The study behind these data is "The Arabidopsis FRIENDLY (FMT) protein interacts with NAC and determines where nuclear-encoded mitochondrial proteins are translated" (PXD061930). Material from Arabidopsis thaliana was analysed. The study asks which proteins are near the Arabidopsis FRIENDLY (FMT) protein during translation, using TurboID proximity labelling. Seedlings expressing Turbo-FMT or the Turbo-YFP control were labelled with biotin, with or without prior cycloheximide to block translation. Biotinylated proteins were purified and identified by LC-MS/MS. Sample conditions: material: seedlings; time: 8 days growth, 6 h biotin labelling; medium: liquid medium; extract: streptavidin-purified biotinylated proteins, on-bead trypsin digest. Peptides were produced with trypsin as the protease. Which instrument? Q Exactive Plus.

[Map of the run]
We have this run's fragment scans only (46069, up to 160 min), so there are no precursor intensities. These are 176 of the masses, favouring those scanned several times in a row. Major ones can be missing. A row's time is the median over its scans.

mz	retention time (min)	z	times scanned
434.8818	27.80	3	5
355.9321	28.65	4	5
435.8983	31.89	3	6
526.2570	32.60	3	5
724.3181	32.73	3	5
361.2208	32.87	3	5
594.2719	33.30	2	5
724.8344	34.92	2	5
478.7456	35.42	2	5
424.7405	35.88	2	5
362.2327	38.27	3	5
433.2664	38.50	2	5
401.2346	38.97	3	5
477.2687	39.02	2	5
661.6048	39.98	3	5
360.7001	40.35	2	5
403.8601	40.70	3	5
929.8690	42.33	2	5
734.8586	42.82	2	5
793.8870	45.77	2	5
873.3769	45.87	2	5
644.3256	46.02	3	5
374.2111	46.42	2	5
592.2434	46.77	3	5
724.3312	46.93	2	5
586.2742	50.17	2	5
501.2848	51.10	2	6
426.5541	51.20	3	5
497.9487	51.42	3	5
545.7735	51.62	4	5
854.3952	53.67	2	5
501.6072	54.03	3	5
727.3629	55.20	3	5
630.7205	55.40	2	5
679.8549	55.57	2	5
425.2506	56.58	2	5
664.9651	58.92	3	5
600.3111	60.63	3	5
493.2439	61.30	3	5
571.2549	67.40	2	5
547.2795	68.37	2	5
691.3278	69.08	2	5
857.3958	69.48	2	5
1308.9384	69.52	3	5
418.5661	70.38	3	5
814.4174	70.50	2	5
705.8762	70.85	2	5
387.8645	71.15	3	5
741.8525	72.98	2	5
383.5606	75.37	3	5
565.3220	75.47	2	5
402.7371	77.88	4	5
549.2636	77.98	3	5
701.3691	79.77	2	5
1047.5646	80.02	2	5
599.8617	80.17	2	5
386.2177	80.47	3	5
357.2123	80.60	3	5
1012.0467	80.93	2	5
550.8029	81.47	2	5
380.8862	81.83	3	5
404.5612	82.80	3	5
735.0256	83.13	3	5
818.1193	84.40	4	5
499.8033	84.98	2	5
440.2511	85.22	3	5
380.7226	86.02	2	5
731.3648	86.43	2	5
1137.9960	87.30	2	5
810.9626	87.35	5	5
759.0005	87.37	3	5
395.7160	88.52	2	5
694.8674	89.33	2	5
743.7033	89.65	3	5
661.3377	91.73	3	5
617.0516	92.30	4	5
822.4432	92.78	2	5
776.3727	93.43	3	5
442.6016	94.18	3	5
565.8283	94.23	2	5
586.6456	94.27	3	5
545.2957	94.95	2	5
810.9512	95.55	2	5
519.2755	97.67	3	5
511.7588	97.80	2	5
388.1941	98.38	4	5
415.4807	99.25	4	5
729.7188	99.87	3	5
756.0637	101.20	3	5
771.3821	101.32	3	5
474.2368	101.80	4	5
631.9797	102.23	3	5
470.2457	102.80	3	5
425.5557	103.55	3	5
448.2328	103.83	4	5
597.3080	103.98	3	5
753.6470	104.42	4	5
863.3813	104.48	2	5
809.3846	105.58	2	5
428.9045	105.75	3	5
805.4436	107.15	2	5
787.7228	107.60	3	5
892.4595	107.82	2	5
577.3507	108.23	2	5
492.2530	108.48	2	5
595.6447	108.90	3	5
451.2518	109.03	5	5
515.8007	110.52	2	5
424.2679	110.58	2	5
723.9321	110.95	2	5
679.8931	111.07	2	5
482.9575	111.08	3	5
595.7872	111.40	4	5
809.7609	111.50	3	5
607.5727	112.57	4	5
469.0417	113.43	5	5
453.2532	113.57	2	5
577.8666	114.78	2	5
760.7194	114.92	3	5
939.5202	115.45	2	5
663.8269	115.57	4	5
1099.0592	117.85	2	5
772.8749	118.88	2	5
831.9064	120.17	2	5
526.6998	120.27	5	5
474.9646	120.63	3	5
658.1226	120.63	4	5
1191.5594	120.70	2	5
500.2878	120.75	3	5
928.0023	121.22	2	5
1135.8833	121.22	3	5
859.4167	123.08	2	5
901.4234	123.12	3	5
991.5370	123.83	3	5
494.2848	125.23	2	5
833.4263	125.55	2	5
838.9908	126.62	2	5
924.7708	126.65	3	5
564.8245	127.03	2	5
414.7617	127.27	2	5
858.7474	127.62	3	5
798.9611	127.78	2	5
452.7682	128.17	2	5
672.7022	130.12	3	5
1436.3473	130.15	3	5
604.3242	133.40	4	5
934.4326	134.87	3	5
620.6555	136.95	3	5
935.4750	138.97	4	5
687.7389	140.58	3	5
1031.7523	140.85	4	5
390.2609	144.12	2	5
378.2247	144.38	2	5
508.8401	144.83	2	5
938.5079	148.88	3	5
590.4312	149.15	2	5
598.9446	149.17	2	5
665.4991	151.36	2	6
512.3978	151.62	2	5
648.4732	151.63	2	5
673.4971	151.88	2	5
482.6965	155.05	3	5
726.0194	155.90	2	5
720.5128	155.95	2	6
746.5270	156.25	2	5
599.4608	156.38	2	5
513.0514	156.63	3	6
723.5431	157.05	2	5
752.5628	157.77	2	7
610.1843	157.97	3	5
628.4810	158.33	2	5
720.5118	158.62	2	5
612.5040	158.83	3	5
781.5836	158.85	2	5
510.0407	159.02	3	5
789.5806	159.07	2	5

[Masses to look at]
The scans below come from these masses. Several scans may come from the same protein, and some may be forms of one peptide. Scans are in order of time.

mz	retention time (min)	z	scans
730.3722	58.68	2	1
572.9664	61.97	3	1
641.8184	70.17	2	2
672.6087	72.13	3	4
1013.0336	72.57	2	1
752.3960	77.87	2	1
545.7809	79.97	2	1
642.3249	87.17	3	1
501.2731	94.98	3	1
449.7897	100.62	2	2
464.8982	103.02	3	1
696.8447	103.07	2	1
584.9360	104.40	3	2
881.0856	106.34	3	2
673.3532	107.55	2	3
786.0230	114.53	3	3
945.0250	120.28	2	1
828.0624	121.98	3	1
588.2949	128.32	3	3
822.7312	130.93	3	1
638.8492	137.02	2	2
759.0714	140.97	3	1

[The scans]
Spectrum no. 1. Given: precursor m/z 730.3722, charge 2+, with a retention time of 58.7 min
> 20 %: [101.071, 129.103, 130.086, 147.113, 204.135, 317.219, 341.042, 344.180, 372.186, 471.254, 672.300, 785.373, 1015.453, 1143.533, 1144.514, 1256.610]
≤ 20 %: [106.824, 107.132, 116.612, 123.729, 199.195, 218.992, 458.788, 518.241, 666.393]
Assignments:
| m/z | ion |
|---|---|
| 147.113 | y1 +K |
| 204.135 | y2 +G |
| 317.219 | y3 +I |
| 672.300 | b6 |
| 785.373 | b7 +I |
| 1015.453 | b9 +TE |
| 1143.533 | b10 +Q |
| 1256.610 | b11 +I |
| 129.103 | y1-18 |
| 130.086 | y1-17 |
| 344.180 | ITE internal |
| 101.071 | imm. Q |
Peptide: VARDDDITEQIGK
Estimated probability: 0.99
Lower-ranked matches: -
Protein: Ubiquitin C-terminal hydrolase 13 (UBP13, Q84WU2)

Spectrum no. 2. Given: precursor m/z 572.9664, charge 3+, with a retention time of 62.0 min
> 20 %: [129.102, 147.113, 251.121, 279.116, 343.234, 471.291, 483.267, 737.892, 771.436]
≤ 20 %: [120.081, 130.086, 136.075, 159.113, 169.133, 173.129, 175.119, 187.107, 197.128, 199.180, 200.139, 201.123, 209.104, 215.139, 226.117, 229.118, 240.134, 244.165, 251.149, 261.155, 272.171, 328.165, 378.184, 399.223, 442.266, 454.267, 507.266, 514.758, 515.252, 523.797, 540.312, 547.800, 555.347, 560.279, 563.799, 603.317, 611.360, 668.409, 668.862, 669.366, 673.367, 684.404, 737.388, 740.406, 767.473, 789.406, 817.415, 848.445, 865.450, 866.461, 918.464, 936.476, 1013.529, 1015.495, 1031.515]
Assignments:
| m/z | ion |
|---|---|
| 147.113 | y1 +K |
| 343.234 | y3 +PV |
| 471.291 | y4 +Q |
| 684.404 | y6 +NV |
| 771.436 | y7 +S |
| 200.139 | b2 +AK |
| 442.266 | b4 +EI |
| 555.347 | b5 +L |
| 817.415 | b7 +M(+15.99)D |
| 129.102 | y1-18 |
| 130.086 | y1-17 |
| 454.267 | y4-17 |
Peptide: AKEILM(+15.99)DESNVQPVK
Estimated probability: 0.99
Lower-ranked matches: -
Protein: Serine/threonine-protein phosphatase PP2A-3 catalytic subunit (PP2A3, Q07100) (or a close relative)

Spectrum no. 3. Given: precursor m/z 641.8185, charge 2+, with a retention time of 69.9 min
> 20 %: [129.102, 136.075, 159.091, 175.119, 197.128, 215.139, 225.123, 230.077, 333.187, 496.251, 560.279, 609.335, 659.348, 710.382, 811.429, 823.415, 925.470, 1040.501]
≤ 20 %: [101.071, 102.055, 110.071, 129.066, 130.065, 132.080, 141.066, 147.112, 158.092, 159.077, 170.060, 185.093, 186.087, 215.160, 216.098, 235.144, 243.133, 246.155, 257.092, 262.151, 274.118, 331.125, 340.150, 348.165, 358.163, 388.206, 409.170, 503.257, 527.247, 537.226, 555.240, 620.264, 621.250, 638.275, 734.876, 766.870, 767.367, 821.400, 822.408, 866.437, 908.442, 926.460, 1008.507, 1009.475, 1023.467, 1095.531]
Assignments:
| m/z | ion |
|---|---|
| 175.119 | y1 +R |
| 262.151 | y2 +S |
| 333.187 | y3 +A |
| 496.251 | y4 +Y |
| 609.335 | y5 +L |
| 710.382 | y6 +T |
| 811.429 | y7 +T |
| 925.470 | y8 +N |
| 1040.501 | y9 +D |
| 243.133 | b2 +EL |
| 358.163 | b3 +D |
| 158.092 | y1-17 |
| 908.442 | y8-17 |
| 1023.467 | y9-17 |
| 225.123 | b2-18 |
| 340.150 | b3-18 |
| 555.240 | b5-18 |
| 102.055 | a1 |
| 215.139 | a2 |
| 141.066 | AS-18 internal |
| 159.077 | AS internal |
| 216.098 | NT internal |
| 230.077 | DN internal |
| 331.125 | DNT internal |
| 136.075 | imm. Y |
Peptide: ELDNTTLYASR
Estimated probability: 0.99
Lower-ranked matches: -
Protein: Lipoxygenase 2, chloroplastic (LOX2, P38418) (or a close relative)

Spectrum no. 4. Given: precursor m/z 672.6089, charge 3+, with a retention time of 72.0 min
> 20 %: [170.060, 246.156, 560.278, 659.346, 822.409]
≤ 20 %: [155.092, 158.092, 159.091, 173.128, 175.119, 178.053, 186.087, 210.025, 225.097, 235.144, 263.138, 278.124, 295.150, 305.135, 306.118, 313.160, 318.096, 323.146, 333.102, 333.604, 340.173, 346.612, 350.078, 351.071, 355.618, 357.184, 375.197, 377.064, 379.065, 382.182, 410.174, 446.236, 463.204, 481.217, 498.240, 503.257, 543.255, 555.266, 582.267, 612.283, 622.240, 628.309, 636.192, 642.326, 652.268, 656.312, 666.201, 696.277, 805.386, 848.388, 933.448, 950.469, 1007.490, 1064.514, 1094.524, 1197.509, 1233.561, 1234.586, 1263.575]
Assignments: none
Peptide: unidentified

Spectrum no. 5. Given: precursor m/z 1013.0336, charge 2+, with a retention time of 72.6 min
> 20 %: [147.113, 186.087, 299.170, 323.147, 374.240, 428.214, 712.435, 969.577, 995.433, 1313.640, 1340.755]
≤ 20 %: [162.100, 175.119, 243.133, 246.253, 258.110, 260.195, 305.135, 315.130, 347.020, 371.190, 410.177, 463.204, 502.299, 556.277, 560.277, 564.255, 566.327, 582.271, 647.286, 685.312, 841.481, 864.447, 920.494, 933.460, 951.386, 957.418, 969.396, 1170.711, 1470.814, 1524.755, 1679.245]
Assignments:
| m/z | ion |
|---|---|
| 147.113 | y1 +K |
| 260.195 | y2 +I |
| 374.240 | y3 +N |
| 502.299 | y4 +Q |
| 712.435 | y6 +PI |
| 841.481 | y7 +E |
| 969.577 | y8 +K |
| 1340.755 | y12 |
| 920.494 | y16^2 |
| 186.087 | b2 +AN |
| 299.170 | b3 +I |
| 428.214 | b4 +E |
| 556.277 | b5 +Q |
| 685.312 | b6 +E |
| 957.418 | b9 +GNT |
| 1313.640 | b12 +VKE |
| 243.133 | IE internal |
| 258.110 | EQ internal |
| 315.130 | QEG internal |
| 371.190 | IEQ internal |
| 566.327 | PIQNI internal |
Peptide: ANIEQEGNTVKEPIQNIK
Estimated probability: 0.99
Lower-ranked matches: -
Protein: Lipoxygenase 2, chloroplastic (LOX2, P38418)

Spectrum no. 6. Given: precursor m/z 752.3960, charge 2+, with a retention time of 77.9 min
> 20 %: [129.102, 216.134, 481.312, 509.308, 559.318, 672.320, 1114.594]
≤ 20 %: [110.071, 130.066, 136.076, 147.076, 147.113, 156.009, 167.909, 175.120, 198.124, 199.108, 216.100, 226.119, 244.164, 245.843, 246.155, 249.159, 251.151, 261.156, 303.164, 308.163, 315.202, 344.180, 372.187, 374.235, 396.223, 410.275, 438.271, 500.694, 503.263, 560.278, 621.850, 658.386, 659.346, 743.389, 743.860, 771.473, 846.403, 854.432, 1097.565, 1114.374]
Assignments:
| m/z | ion |
|---|---|
| 147.113 | y1 +K |
| 261.156 | y2 +N |
| 374.235 | y3 +L |
| 559.318 | y5 +GQ |
| 658.386 | y6 +V |
| 771.473 | y7 +I |
| 1114.594 | y10 +PMD |
| 621.850 | y11^2 +K |
| 846.403 | b8 |
| 129.102 | y1-18 |
| 1097.565 | y10-17 |
| 372.187 | b4-18 |
| 147.076 | a2 |
| 743.389 | parent-18^2 |
| 303.164 | SSK internal |
Peptide: SSSKPMDIVGQLNK
Estimated probability: 0.99
Lower-ranked matches: -
Protein: Ubiquitin C-terminal hydrolase 13 (UBP13, Q84WU2)

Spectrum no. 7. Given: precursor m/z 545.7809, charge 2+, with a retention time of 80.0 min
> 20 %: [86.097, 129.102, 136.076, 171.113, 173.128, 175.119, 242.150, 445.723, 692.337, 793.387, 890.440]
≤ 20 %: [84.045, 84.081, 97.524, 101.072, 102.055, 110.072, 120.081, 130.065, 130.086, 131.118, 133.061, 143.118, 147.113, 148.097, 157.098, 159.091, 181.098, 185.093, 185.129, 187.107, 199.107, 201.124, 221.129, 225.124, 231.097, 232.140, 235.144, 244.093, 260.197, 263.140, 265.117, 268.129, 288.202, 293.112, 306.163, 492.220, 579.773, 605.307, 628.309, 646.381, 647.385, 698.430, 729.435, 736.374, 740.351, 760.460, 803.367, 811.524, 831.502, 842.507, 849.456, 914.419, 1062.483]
Assignments:
| m/z | ion |
|---|---|
| 175.119 | y1 +R |
| 306.163 | y2 +M |
| 492.220 | y4 +GE |
| 605.307 | y5 +I |
| 692.337 | y6 +S |
| 793.387 | y7 +T |
| 890.440 | y8 +P |
| 445.723 | y8^2 |
| 201.124 | b2 +SL |
| 173.128 | a2 |
| 84.045 | imm. E-18 |
| 86.097 | imm. L/I |
| 102.055 | imm. E |
Peptide: SLPTSIGEMR
Estimated probability: 0.99
Lower-ranked matches: -
Protein: Plant intracellular Ras-group-related LRR protein 1 (PIRL1, Q9FFJ3)

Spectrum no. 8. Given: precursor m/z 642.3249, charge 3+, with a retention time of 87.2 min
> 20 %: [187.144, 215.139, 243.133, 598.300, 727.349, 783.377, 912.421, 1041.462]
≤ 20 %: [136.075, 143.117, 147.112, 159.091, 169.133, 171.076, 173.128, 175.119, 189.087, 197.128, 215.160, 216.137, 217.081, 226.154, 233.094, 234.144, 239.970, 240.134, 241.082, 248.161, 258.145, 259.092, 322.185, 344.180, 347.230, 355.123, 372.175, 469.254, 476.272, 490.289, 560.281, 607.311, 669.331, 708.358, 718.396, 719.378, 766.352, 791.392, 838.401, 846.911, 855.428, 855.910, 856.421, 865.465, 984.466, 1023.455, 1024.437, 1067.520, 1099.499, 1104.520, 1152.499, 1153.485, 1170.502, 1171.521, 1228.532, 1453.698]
Assignments:
| m/z | ion |
|---|---|
| 147.112 | y1 +K |
| 234.144 | y2 +S |
| 347.230 | y3 +L |
| 476.272 | y4 +E |
| 607.311 | y5 +M |
| 708.358 | y6 +T |
| 855.428 | y7 +F |
| 984.466 | y8 +E |
| 1099.499 | y9 +D |
| 1228.532 | y10 +E |
| 1453.698 | y12 +PK |
| 727.349 | y12^2 |
| 791.392 | y13^2 +K |
| 855.910 | y14^2 +E |
| 215.139 | b2 +TL |
| 344.180 | b3 +E |
| 216.137 | y2-18 |
| 838.401 | y7-17 |
| 846.911 | y14-18^2 |
| 197.128 | b2-18 |
| 187.144 | a2 |
| 226.154 | KP internal |
| 233.094 | TM internal |
| 240.134 | EK-18 internal |
| 243.133 | LE internal |
| 258.145 | EK internal |
Peptide: TLEKPKEDEFTMELSK
Estimated probability: 0.99
Lower-ranked matches: -
Protein: Ubiquitin C-terminal hydrolase 13 (UBP13, Q84WU2)

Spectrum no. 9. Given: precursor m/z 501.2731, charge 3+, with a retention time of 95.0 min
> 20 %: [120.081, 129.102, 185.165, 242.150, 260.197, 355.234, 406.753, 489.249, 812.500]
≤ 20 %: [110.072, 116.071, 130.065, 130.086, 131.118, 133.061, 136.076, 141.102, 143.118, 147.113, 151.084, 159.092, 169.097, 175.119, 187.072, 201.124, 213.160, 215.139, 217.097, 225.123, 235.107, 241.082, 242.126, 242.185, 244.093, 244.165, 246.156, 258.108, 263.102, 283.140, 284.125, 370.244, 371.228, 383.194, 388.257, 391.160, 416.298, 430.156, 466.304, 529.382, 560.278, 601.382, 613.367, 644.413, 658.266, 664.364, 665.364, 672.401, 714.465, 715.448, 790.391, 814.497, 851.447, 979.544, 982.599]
Assignments:
| m/z | ion |
|---|---|
| 175.119 | y1 +R |
| 416.298 | y3 +IK |
| 529.382 | y4 +L |
| 644.413 | y5 +D |
| 715.448 | y6 +A |
| 812.500 | y7 +P |
| 406.753 | y7^2 |
| 982.599 | y9 +GL |
| 263.102 | b2 +FD |
| 391.160 | b3 +Q |
| 235.107 | a2 |
| 284.125 | PAD internal |
| 430.156 | DQEG internal |
| 120.081 | imm. F |
Peptide: FDQEGLPADLIKR
Estimated probability: 0.99
Lower-ranked matches: -
Protein: Lipoxygenase 2, chloroplastic (LOX2, P38418)

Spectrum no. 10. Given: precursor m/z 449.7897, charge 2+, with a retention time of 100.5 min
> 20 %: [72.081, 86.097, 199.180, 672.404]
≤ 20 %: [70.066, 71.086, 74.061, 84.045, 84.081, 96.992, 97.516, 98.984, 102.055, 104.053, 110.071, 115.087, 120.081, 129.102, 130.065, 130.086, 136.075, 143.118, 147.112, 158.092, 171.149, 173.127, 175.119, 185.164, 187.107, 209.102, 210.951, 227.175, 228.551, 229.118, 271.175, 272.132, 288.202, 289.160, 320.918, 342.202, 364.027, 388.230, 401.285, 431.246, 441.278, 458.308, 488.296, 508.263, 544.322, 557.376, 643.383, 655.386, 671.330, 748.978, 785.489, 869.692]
Assignments:
| m/z | ion |
|---|---|
| 175.119 | y1 +R |
| 288.202 | y2 +L |
| 401.285 | y3 +I |
| 458.308 | y4 +G |
| 557.376 | y5 +V |
| 229.118 | b2 +EV |
| 342.202 | b3 +L |
| 158.092 | y1-17 |
| 271.175 | y2-17 |
| 102.055 | a1 |
| 199.180 | IL-28 internal |
| 227.175 | IL internal |
| 72.081 | imm. V |
| 84.045 | imm. E-18 |
| 86.097 | imm. L/I |
Peptide: EVLVGILR
Estimated probability: 0.85
Lower-ranked matches: anything else - 0.15
Protein: Pentatricopeptide repeat-containing protein At3g60050 (At3g60050, Q9M1D8) (or a close relative)

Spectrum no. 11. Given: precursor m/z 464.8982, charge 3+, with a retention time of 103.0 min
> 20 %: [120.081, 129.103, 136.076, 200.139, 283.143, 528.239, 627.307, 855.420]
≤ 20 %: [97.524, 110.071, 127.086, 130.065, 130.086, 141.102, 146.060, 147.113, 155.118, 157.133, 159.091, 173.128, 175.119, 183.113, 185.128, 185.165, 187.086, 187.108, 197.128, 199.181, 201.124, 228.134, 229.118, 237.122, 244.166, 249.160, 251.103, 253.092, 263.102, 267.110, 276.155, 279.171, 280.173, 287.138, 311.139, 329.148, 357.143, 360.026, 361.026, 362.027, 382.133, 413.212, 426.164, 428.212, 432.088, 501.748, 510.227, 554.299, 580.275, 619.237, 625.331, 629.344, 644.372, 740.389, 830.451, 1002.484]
Assignments:
| m/z | ion |
|---|---|
| 147.113 | y1 +K |
| 276.155 | y2 +E |
| 413.212 | y3 +H |
| 528.239 | y4 +D |
| 627.307 | y5 +V |
| 740.389 | y6 +L |
| 855.420 | y7 +D |
| 428.212 | y7^2 |
| 1002.484 | y8 +F |
| 501.748 | y8^2 |
| 228.134 | b2 +NI |
| 129.103 | y1-18 |
| 130.086 | y1-17 |
| 510.227 | y4-18 |
| 200.139 | a2 |
| 201.124 | DL-28 internal |
| 229.118 | DL internal |
| 253.092 | DH internal |
| 263.102 | FD internal |
| 267.110 | HE internal |
| 283.143 | YF-28 internal |
| 311.139 | YF internal |
| 382.133 | DHE internal |
| 426.164 | YFD internal |
| 110.071 | imm. H |
| 120.081 | imm. F |
| 136.076 | imm. Y |
Peptide: NIYFDLVDHEK
Estimated probability: 0.99
Lower-ranked matches: -
Protein: Ubiquitin C-terminal hydrolase 13 (UBP13, Q84WU2)

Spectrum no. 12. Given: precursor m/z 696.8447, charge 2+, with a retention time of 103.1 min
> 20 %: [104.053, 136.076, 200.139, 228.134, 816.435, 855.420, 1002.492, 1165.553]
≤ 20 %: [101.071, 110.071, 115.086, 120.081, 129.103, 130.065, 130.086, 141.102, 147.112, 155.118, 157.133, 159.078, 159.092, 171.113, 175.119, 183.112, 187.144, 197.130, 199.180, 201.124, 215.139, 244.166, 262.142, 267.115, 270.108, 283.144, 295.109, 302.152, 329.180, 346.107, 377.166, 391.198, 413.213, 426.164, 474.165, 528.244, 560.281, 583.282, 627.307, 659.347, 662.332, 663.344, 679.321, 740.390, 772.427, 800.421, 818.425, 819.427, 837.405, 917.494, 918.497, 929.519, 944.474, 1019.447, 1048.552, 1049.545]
Same neutral mass as scan 11, in a different charge state and at about the same time. Recurring here: that scan's b2, y1, y3, y4, y5, y6, y7 and y8.
Assignments:
| m/z | ion |
|---|---|
| 147.112 | y1 +K |
| 413.213 | y3 +HE |
| 528.244 | y4 +D |
| 627.307 | y5 +V |
| 740.390 | y6 +L |
| 855.420 | y7 +D |
| 1002.492 | y8 +F |
| 1165.553 | y9 +Y |
| 583.282 | y9^2 |
| 228.134 | b2 +NI |
| 391.198 | b3 +Y |
| 129.103 | y1-18 |
| 130.086 | y1-17 |
| 837.405 | y7-18 |
| 200.139 | a2 |
| 426.164 | YFD internal |
| 110.071 | imm. H |
| 120.081 | imm. F |
| 136.076 | imm. Y |
Peptide: NIYFDLVDHEK
Estimated probability: 0.99
Lower-ranked matches: -
Protein: Ubiquitin C-terminal hydrolase 13 (UBP13, Q84WU2)

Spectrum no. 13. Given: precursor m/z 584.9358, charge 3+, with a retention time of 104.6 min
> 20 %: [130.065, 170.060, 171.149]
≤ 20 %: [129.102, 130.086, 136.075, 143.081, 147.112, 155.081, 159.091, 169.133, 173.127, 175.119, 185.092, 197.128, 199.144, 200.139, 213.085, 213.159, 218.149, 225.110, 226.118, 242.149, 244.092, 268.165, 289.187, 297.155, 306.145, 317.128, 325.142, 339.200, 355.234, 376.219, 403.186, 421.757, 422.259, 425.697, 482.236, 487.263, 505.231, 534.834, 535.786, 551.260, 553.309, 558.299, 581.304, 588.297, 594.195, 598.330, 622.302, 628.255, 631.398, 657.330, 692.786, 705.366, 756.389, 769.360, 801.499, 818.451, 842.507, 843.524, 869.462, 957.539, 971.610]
Assignments: none
Peptide: unknown

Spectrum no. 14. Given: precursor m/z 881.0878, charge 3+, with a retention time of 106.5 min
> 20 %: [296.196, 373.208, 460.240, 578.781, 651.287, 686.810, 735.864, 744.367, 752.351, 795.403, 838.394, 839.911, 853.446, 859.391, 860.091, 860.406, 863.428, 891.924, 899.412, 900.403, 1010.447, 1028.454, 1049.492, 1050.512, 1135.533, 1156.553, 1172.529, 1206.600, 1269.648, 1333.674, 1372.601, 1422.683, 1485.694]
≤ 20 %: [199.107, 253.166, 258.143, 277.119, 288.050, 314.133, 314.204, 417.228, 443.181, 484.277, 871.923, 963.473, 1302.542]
Assignments:
| m/z | ion |
|---|---|
| 373.208 | y3 +PEK |
| 460.240 | y4 +S |
| 752.351 | y6 +YE |
| 899.412 | y7 +F |
| 1028.454 | y8 +E |
| 1156.553 | y9 +K |
| 578.781 | y9^2 |
| 1269.648 | y10 +L |
| 891.924 | y15^2 |
| 417.228 | b3 +IRM(+15.99) |
| 744.367 | b6 +PTE |
| 859.391 | b7 +D |
| 1172.529 | b10 +PTD |
| 651.287 | b11^2 +E |
| 1372.601 | b12 +A |
| 686.810 | b12^2 |
| 1485.694 | b13 +L |
| 871.923 | b15^2 +KE |
| 258.143 | y2-18 |
| 1010.447 | y8-18 |
| 253.166 | b2-17 |
| 795.403 | b7-64 |
| 199.107 | PT internal |
| 277.119 | EF internal |
| 314.133 | DPT internal |
Peptide: IRM(+15.99)PTEDPTDEALKEFYESPEK
Estimated probability: 0.90
Lower-ranked matches: -
Protein: Lipoxygenase 2, chloroplastic (LOX2, P38418)

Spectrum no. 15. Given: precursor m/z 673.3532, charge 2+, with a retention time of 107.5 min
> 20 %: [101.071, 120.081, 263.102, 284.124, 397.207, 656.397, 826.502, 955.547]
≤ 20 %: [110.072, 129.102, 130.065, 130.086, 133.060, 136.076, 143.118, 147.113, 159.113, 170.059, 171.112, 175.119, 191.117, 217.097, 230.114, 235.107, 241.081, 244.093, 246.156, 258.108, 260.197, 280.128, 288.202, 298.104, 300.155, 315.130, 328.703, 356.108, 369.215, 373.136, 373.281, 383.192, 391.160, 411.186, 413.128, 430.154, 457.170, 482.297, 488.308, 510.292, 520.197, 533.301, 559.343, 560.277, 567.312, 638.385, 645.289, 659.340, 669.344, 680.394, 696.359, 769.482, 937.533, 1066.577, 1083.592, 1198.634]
Against scan 9, this peptide measures about 156.11 Da lighter. The peaks in common include scan 9's b2 and b3. Moved by the same mass: that scan's y3 to 260.197 (y2 here), y4 to 373.281 (y3 here), y5 to 488.308 (y4 here), y6 to 559.343 (y5 here), y7 to 656.397 (y6 here).
Assignments:
| m/z | ion |
|---|---|
| 147.113 | y1 +K |
| 260.197 | y2 +I |
| 373.281 | y3 +L |
| 488.308 | y4 +D |
| 559.343 | y5 +A |
| 656.397 | y6 +P |
| 328.703 | y6^2 |
| 769.482 | y7 +L |
| 826.502 | y8 +G |
| 955.547 | y9 +E |
| 1083.592 | y10 +Q |
| 1198.634 | y11 +D |
| 263.102 | b2 +FD |
| 391.160 | b3 +Q |
| 520.197 | b4 +E |
| 129.102 | y1-18 |
| 130.086 | y1-17 |
| 638.385 | y6-18 |
| 937.533 | y9-18 |
| 1066.577 | y10-17 |
| 533.301 | y10-18^2 |
| 235.107 | a2 |
| 143.118 | GL-28 internal |
| 171.112 | GL internal |
| 230.114 | QE-28 internal |
| 244.093 | DQ internal |
| 258.108 | QE internal |
| 284.124 | PAD internal |
| 300.155 | EGL internal |
| 315.130 | QEG internal |
| 373.136 | DQE internal |
| 397.207 | EGLP internal |
| 430.154 | DQEG internal |
| 510.292 | PADLI internal |
| 101.071 | imm. Q |
| 120.081 | imm. F |
Peptide: FDQEGLPADLIK
Estimated probability: 0.99
Lower-ranked matches: -
Protein: Lipoxygenase 2, chloroplastic (LOX2, P38418)

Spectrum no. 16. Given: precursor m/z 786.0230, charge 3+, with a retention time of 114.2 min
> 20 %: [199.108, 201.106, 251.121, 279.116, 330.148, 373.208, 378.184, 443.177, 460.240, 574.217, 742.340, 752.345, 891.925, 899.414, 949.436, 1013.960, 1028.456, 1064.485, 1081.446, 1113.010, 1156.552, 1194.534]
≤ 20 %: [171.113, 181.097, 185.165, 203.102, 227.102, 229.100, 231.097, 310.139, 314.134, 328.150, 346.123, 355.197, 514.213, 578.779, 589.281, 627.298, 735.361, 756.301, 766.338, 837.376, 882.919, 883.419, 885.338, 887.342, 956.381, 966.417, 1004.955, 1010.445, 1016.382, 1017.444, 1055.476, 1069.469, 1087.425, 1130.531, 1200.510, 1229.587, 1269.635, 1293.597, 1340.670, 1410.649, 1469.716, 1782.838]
Relative to scan 14, the neutral mass is about 285.19 Da lighter. Recurring here: scan 14's y4, y6, y7, y8, y9, y9^2, y10 and y15^2. Moved by the same mass: that scan's b10 to 887.342 (b8 here), b12 to 1087.425 (b10 here), b13 to 1200.510 (b11 here).
Assignments:
| m/z | ion |
|---|---|
| 373.208 | y3 +PEK |
| 460.240 | y4 +S |
| 589.281 | y5 +E |
| 752.345 | y6 +Y |
| 899.414 | y7 +F |
| 1028.456 | y8 +E |
| 1156.552 | y9 +K |
| 578.779 | y9^2 |
| 1269.635 | y10 +L |
| 1340.670 | y11 +A |
| 1469.716 | y12 +E |
| 735.361 | y12^2 |
| 1782.838 | y15 +PTD |
| 891.925 | y15^2 |
| 949.436 | y16^2 +D |
| 1013.960 | y17^2 +E |
| 1064.485 | y18^2 +T |
| 1113.010 | y19^2 +P |
| 742.340 | y19^3 |
| 229.100 | b2 +MP |
| 330.148 | b3 +T |
| 574.217 | b5 +ED |
| 887.342 | b8 +PTD |
| 1016.382 | b9 +E |
| 1087.425 | b10 +A |
| 1200.510 | b11 +L |
| 355.197 | y3-18 |
| 1010.445 | y8-18 |
| 882.919 | y15-18^2 |
| 883.419 | y15-17^2 |
| 1004.955 | y17-18^2 |
| 1055.476 | y18-18^2 |
| 201.106 | a2 |
| 171.113 | PT-28 internal |
| 181.097 | PT-18 internal |
| 199.108 | PT internal |
| 203.102 | TE-28 internal |
| 227.102 | PE internal |
| 231.097 | TE internal |
| 310.139 | PTE-18 internal |
| 314.134 | DPT internal |
| 328.150 | PTE internal |
| 346.123 | TED internal |
| 443.177 | PTED internal |
| 514.213 | PTDEA internal |
| 627.298 | PTDEAL internal |
Peptide: MPTEDPTDEALKEFYESPEK
Estimated probability: 0.99
Lower-ranked matches: -
Protein: Lipoxygenase 2, chloroplastic (LOX2, P38418)

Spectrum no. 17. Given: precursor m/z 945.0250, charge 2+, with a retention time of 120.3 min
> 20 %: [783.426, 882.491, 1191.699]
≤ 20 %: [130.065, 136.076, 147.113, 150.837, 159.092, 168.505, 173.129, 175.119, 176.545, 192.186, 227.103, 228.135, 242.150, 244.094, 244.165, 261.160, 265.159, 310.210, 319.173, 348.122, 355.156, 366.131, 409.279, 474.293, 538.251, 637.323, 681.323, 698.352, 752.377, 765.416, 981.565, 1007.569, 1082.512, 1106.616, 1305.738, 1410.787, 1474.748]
Assignments:
| m/z | ion |
|---|---|
| 147.113 | y1 +K |
| 474.293 | y4 +EVV |
| 783.426 | y7 +PPD |
| 882.491 | y8 +V |
| 981.565 | y9 +V |
| 1191.699 | y11 +PL |
| 1305.738 | y12 +N |
| 228.135 | b2 +LN |
| 698.352 | b6 |
| 1007.569 | b9 +PLV |
| 1106.616 | b10 +V |
| 765.416 | y7-18 |
| 681.323 | b6-17 |
| 244.094 | DQ internal |
| 310.210 | PLV internal |
| 409.279 | PLVV internal |
| 538.251 | PPDEV internal |
| 637.323 | PPDEVV internal |
Peptide: LNLDQNPLVVPPDEVVK
Estimated probability: 0.99
Lower-ranked matches: -
Protein: Plant intracellular Ras-group-related LRR protein 1 (PIRL1, Q9FFJ3)

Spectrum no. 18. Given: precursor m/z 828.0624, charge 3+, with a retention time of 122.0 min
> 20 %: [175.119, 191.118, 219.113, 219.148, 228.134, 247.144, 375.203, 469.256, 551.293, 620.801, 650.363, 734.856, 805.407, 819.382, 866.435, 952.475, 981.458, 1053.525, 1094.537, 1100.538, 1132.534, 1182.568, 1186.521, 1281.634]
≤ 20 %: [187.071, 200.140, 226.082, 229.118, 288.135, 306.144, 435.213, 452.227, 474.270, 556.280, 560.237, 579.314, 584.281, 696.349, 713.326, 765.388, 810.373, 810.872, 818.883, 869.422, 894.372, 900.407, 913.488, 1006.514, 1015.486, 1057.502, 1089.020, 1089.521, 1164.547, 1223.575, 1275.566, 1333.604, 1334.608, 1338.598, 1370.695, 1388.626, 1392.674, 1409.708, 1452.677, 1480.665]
Assignments:
| m/z | ion |
|---|---|
| 175.119 | y1 +R |
| 452.227 | y3 +YN |
| 551.293 | y4 +V |
| 650.363 | y5 +V |
| 765.388 | y6 +D |
| 866.435 | y7 +T |
| 981.458 | y8 +D |
| 1094.537 | y9 +L |
| 1370.695 | y11 +YL |
| 1015.486 | y17^2 |
| 1089.020 | y18^2 +F |
| 1132.534 | y19^2 +S |
| 219.113 | b2 +FA |
| 306.144 | b3 +S |
| 900.407 | b8 |
| 1388.626 | b12 |
| 734.856 | y12-17^2 |
| 1100.538 | y19-64^2 |
| 288.135 | b3-18 |
| 191.118 | a2 |
| 1089.521 | y18^2 M+1 |
Peptide: FASFSM(+15.99)GRPDYLLDTDVVYNR
Estimated probability: 0.99
Lower-ranked matches: -
Protein: Ubiquitin C-terminal hydrolase 13 (UBP13, Q84WU2)

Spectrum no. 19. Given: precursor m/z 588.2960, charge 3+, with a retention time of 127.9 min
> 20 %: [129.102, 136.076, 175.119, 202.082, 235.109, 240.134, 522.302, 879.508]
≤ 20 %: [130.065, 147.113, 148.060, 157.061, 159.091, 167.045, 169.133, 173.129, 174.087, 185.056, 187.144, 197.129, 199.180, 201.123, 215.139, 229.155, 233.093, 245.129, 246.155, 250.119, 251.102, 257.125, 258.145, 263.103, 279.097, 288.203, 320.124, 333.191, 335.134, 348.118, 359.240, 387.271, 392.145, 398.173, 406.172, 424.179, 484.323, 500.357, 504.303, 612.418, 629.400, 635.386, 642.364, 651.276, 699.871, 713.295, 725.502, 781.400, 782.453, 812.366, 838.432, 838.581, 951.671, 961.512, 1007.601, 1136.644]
Assignments:
| m/z | ion |
|---|---|
| 175.119 | y1 +R |
| 246.155 | y2 +A |
| 359.240 | y3 +L |
| 522.302 | y4 +Y |
| 635.386 | y5 +L |
| 782.453 | y6 +F |
| 879.508 | y7 +P |
| 1007.601 | y8 +K |
| 504.303 | y8^2 |
| 1136.644 | y9 +E |
| 642.364 | y10^2 +F |
| 699.871 | y11^2 +N(+0.98) |
| 781.400 | y12^2 +Y |
| 838.432 | y13^2 +N |
| 202.082 | b2 +SN |
| 185.056 | b2-17 |
| 348.118 | b3-17 |
| 174.087 | a2 |
| 235.109 | N(+0.98)F-28 internal |
| 240.134 | EK-18 internal |
| 245.129 | PF internal |
| 251.102 | YN(+0.98)-28 internal |
| 258.145 | EK internal |
| 263.103 | N(+0.98)F internal |
| 279.097 | YN(+0.98) internal |
| 392.145 | N(+0.98)FE internal |
| 136.076 | imm. Y |
Peptide: SNYN(+0.98)FEKPFLYLAR
Estimated probability: 0.98
Lower-ranked matches: -
Protein: hypothetical protein (AT9943_LOCUS19623, A0A7G2FBV7) (or a close relative)

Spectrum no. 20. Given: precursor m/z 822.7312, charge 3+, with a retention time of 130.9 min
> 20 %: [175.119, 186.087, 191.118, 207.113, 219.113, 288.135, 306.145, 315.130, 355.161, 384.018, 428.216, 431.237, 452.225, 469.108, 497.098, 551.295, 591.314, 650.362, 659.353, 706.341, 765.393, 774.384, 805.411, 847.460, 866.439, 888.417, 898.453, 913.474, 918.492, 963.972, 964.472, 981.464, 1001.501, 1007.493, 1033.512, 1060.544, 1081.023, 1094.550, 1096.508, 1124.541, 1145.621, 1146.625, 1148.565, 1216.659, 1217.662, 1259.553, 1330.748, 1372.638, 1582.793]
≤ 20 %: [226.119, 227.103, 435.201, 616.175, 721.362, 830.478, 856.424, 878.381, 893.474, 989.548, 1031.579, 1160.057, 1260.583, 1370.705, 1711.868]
Against scan 18, this peptide measures about 15.99 Da lighter. The peaks in common include scan 18's y1, y3, y4, y5, y6, y7, y9 and y11. Moved by the same mass, divided by the ion's charge: that scan's b12 to 1372.638, y17^2 to 1007.493, y18^2 to 1081.023, y19^2 to 1124.541.
Assignments:
| m/z | ion |
|---|---|
| 175.119 | y1 +R |
| 452.225 | y3 +YN |
| 551.295 | y4 +V |
| 650.362 | y5 +V |
| 765.393 | y6 +D |
| 866.439 | y7 +T |
| 1094.550 | y9 +LD |
| 1370.705 | y11 +YL |
| 898.453 | y15^2 |
| 963.972 | y16^2 +M |
| 1007.493 | y17^2 +S |
| 1081.023 | y18^2 +F |
| 1124.541 | y19^2 +S |
| 1160.057 | y20^2 +A |
| 219.113 | b2 +FA |
| 306.145 | b3 +S |
| 981.464 | b9 |
| 1259.553 | b11 +DY |
| 1372.638 | b12 +L |
| 288.135 | b3-18 |
| 435.201 | b4-18 |
| 191.118 | a2 |
| 964.472 | y16^2 M+1 |
Peptide: FASFSMGRPDYLLDTDVVYNR
Estimated probability: 0.99
Lower-ranked matches: -
Protein: Ubiquitin C-terminal hydrolase 13 (UBP13, Q84WU2)
Probable second peptide in the scan: NAELANLLVDPEFAK, 2+, precursor 822.44. Ions: b2 186.087, b3 315.130, b4 428.216, y5 591.314, y6 706.341, y7 805.411, y8 918.492, y9 1031.579, y10 1145.621, y11 1216.659

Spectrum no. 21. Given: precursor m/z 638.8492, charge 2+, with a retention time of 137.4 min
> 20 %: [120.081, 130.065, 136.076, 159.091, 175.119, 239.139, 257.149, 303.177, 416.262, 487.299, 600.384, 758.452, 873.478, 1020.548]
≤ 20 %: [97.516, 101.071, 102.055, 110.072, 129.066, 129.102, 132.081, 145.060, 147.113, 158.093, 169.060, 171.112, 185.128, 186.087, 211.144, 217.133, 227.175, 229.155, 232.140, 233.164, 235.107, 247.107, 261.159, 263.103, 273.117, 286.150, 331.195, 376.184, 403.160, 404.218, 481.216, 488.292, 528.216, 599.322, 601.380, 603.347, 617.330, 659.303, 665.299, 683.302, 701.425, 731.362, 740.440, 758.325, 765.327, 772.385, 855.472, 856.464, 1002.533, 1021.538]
Assignments: none
Peptide: no peptide assigned

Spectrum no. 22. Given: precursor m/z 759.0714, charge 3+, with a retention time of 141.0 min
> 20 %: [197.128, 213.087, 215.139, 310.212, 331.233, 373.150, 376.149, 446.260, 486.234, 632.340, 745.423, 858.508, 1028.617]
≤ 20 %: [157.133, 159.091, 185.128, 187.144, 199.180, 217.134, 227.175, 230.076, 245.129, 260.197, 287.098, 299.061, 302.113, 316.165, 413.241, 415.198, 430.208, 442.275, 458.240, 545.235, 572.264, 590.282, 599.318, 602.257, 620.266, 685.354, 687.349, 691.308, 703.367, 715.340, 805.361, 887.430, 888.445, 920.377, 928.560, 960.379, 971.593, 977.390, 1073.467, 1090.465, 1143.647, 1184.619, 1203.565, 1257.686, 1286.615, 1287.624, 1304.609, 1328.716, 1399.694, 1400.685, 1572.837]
Assignments:
| m/z | ion |
|---|---|
| 260.197 | y2 +IK |
| 331.233 | y3 +A |
| 446.260 | y4 +D |
| 632.340 | y5 +W |
| 745.423 | y6 +L |
| 858.508 | y7 +I |
| 971.593 | y8 +L |
| 1028.617 | y9 +G |
| 1143.647 | y10 +D |
| 1257.686 | y11 +N |
| 1328.716 | y12 +A |
| 1572.837 | y14 +PF |
| 215.139 | b2 +LT |
| 703.367 | b6 |
| 1304.609 | b12 |
| 197.128 | b2-18 |
| 310.212 | b3-18 |
| 685.354 | b6-18 |
| 1286.615 | b12-18 |
| 1399.694 | b13-18 |
| 1400.685 | b13-17 |
| 187.144 | a2 |
| 157.133 | AI-28 internal |
| 185.128 | AI internal |
| 199.180 | LI-28 internal |
| 213.087 | PD internal |
| 217.134 | PF-28 internal |
| 227.175 | LI internal |
| 230.076 | ND internal |
| 245.129 | PF internal |
| 287.098 | NDG internal |
| 302.113 | WD internal |
| 316.165 | PFA internal |
| 373.150 | WDA internal |
| 376.149 | PDY internal |
| 415.198 | LWD internal |
| 430.208 | PFAN internal |
| 486.234 | LWDA internal |
| 545.235 | PFAND internal |
| 602.257 | PFANDG internal |
| 691.308 | PDYPFA internal |
| 159.091 | imm. W |
| 1287.624 | b12-18 M+1 |
Peptide: LTIPDYPFANDGLILWDAIK
Estimated probability: 0.99
Lower-ranked matches: -
Protein: Lipoxygenase 2, chloroplastic (LOX2, P38418)

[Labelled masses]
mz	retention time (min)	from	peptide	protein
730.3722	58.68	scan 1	VARDDDITEQIGK	UBP13
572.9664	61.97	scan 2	AKEILM(+15.99)DESNVQPVK	PP2A3 (or a close relative)
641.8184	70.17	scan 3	ELDNTTLYASR	LOX2 (or a close relative)
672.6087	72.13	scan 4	not assigned	-
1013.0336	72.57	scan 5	ANIEQEGNTVKEPIQNIK	LOX2
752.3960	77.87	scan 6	SSSKPMDIVGQLNK	UBP13
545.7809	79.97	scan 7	SLPTSIGEMR	PIRL1
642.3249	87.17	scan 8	TLEKPKEDEFTMELSK	UBP13
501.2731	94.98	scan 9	FDQEGLPADLIKR	LOX2
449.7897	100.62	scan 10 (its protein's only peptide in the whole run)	EVLVGILR	At3g60050 (or a close relative) (rests on one peptide)
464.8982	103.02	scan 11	NIYFDLVDHEK	UBP13
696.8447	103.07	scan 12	NIYFDLVDHEK	UBP13
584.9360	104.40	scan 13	not assigned	-
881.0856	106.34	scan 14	IRM(+15.99)PTEDPTDEALKEFYESPEK	LOX2
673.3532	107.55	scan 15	FDQEGLPADLIK	LOX2
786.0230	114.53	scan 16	MPTEDPTDEALKEFYESPEK	LOX2
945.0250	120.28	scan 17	LNLDQNPLVVPPDEVVK	PIRL1
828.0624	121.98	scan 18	FASFSM(+15.99)GRPDYLLDTDVVYNR	UBP13
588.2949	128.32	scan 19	SNYN(+0.98)FEKPFLYLAR	hypothetical protein (A0A7G2FBV7) (or a close relative)
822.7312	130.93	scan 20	FASFSMGRPDYLLDTDVVYNR	UBP13
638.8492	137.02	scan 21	not assigned	-
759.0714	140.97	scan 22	LTIPDYPFANDGLILWDAIK	LOX2

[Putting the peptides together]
- Scans 1, 6, 8, 11, 12, 18 and 20: 5 peptides of Ubiquitin C-terminal hydrolase 13 (UBP13, Q84WU2). These scans cover residues 570-593, 715-728, 807-822 and 1051-1071 of its 1115 residues.
- Scans 3, 5, 9, 14, 15, 16 and 22: 7 peptides of Lipoxygenase 2, chloroplastic (LOX2, P38418). These scans cover residues 57-74, 479-489, 632-644, 659-678 and 769-790 of its 896 residues. 1 of the peptides could also come from a close relative.
- Scans 7 and 17: 2 peptides of Plant intracellular Ras-group-related LRR protein 1 (PIRL1, Q9FFJ3). These scans cover residues 334-343 and 419-435 of its 506 residues.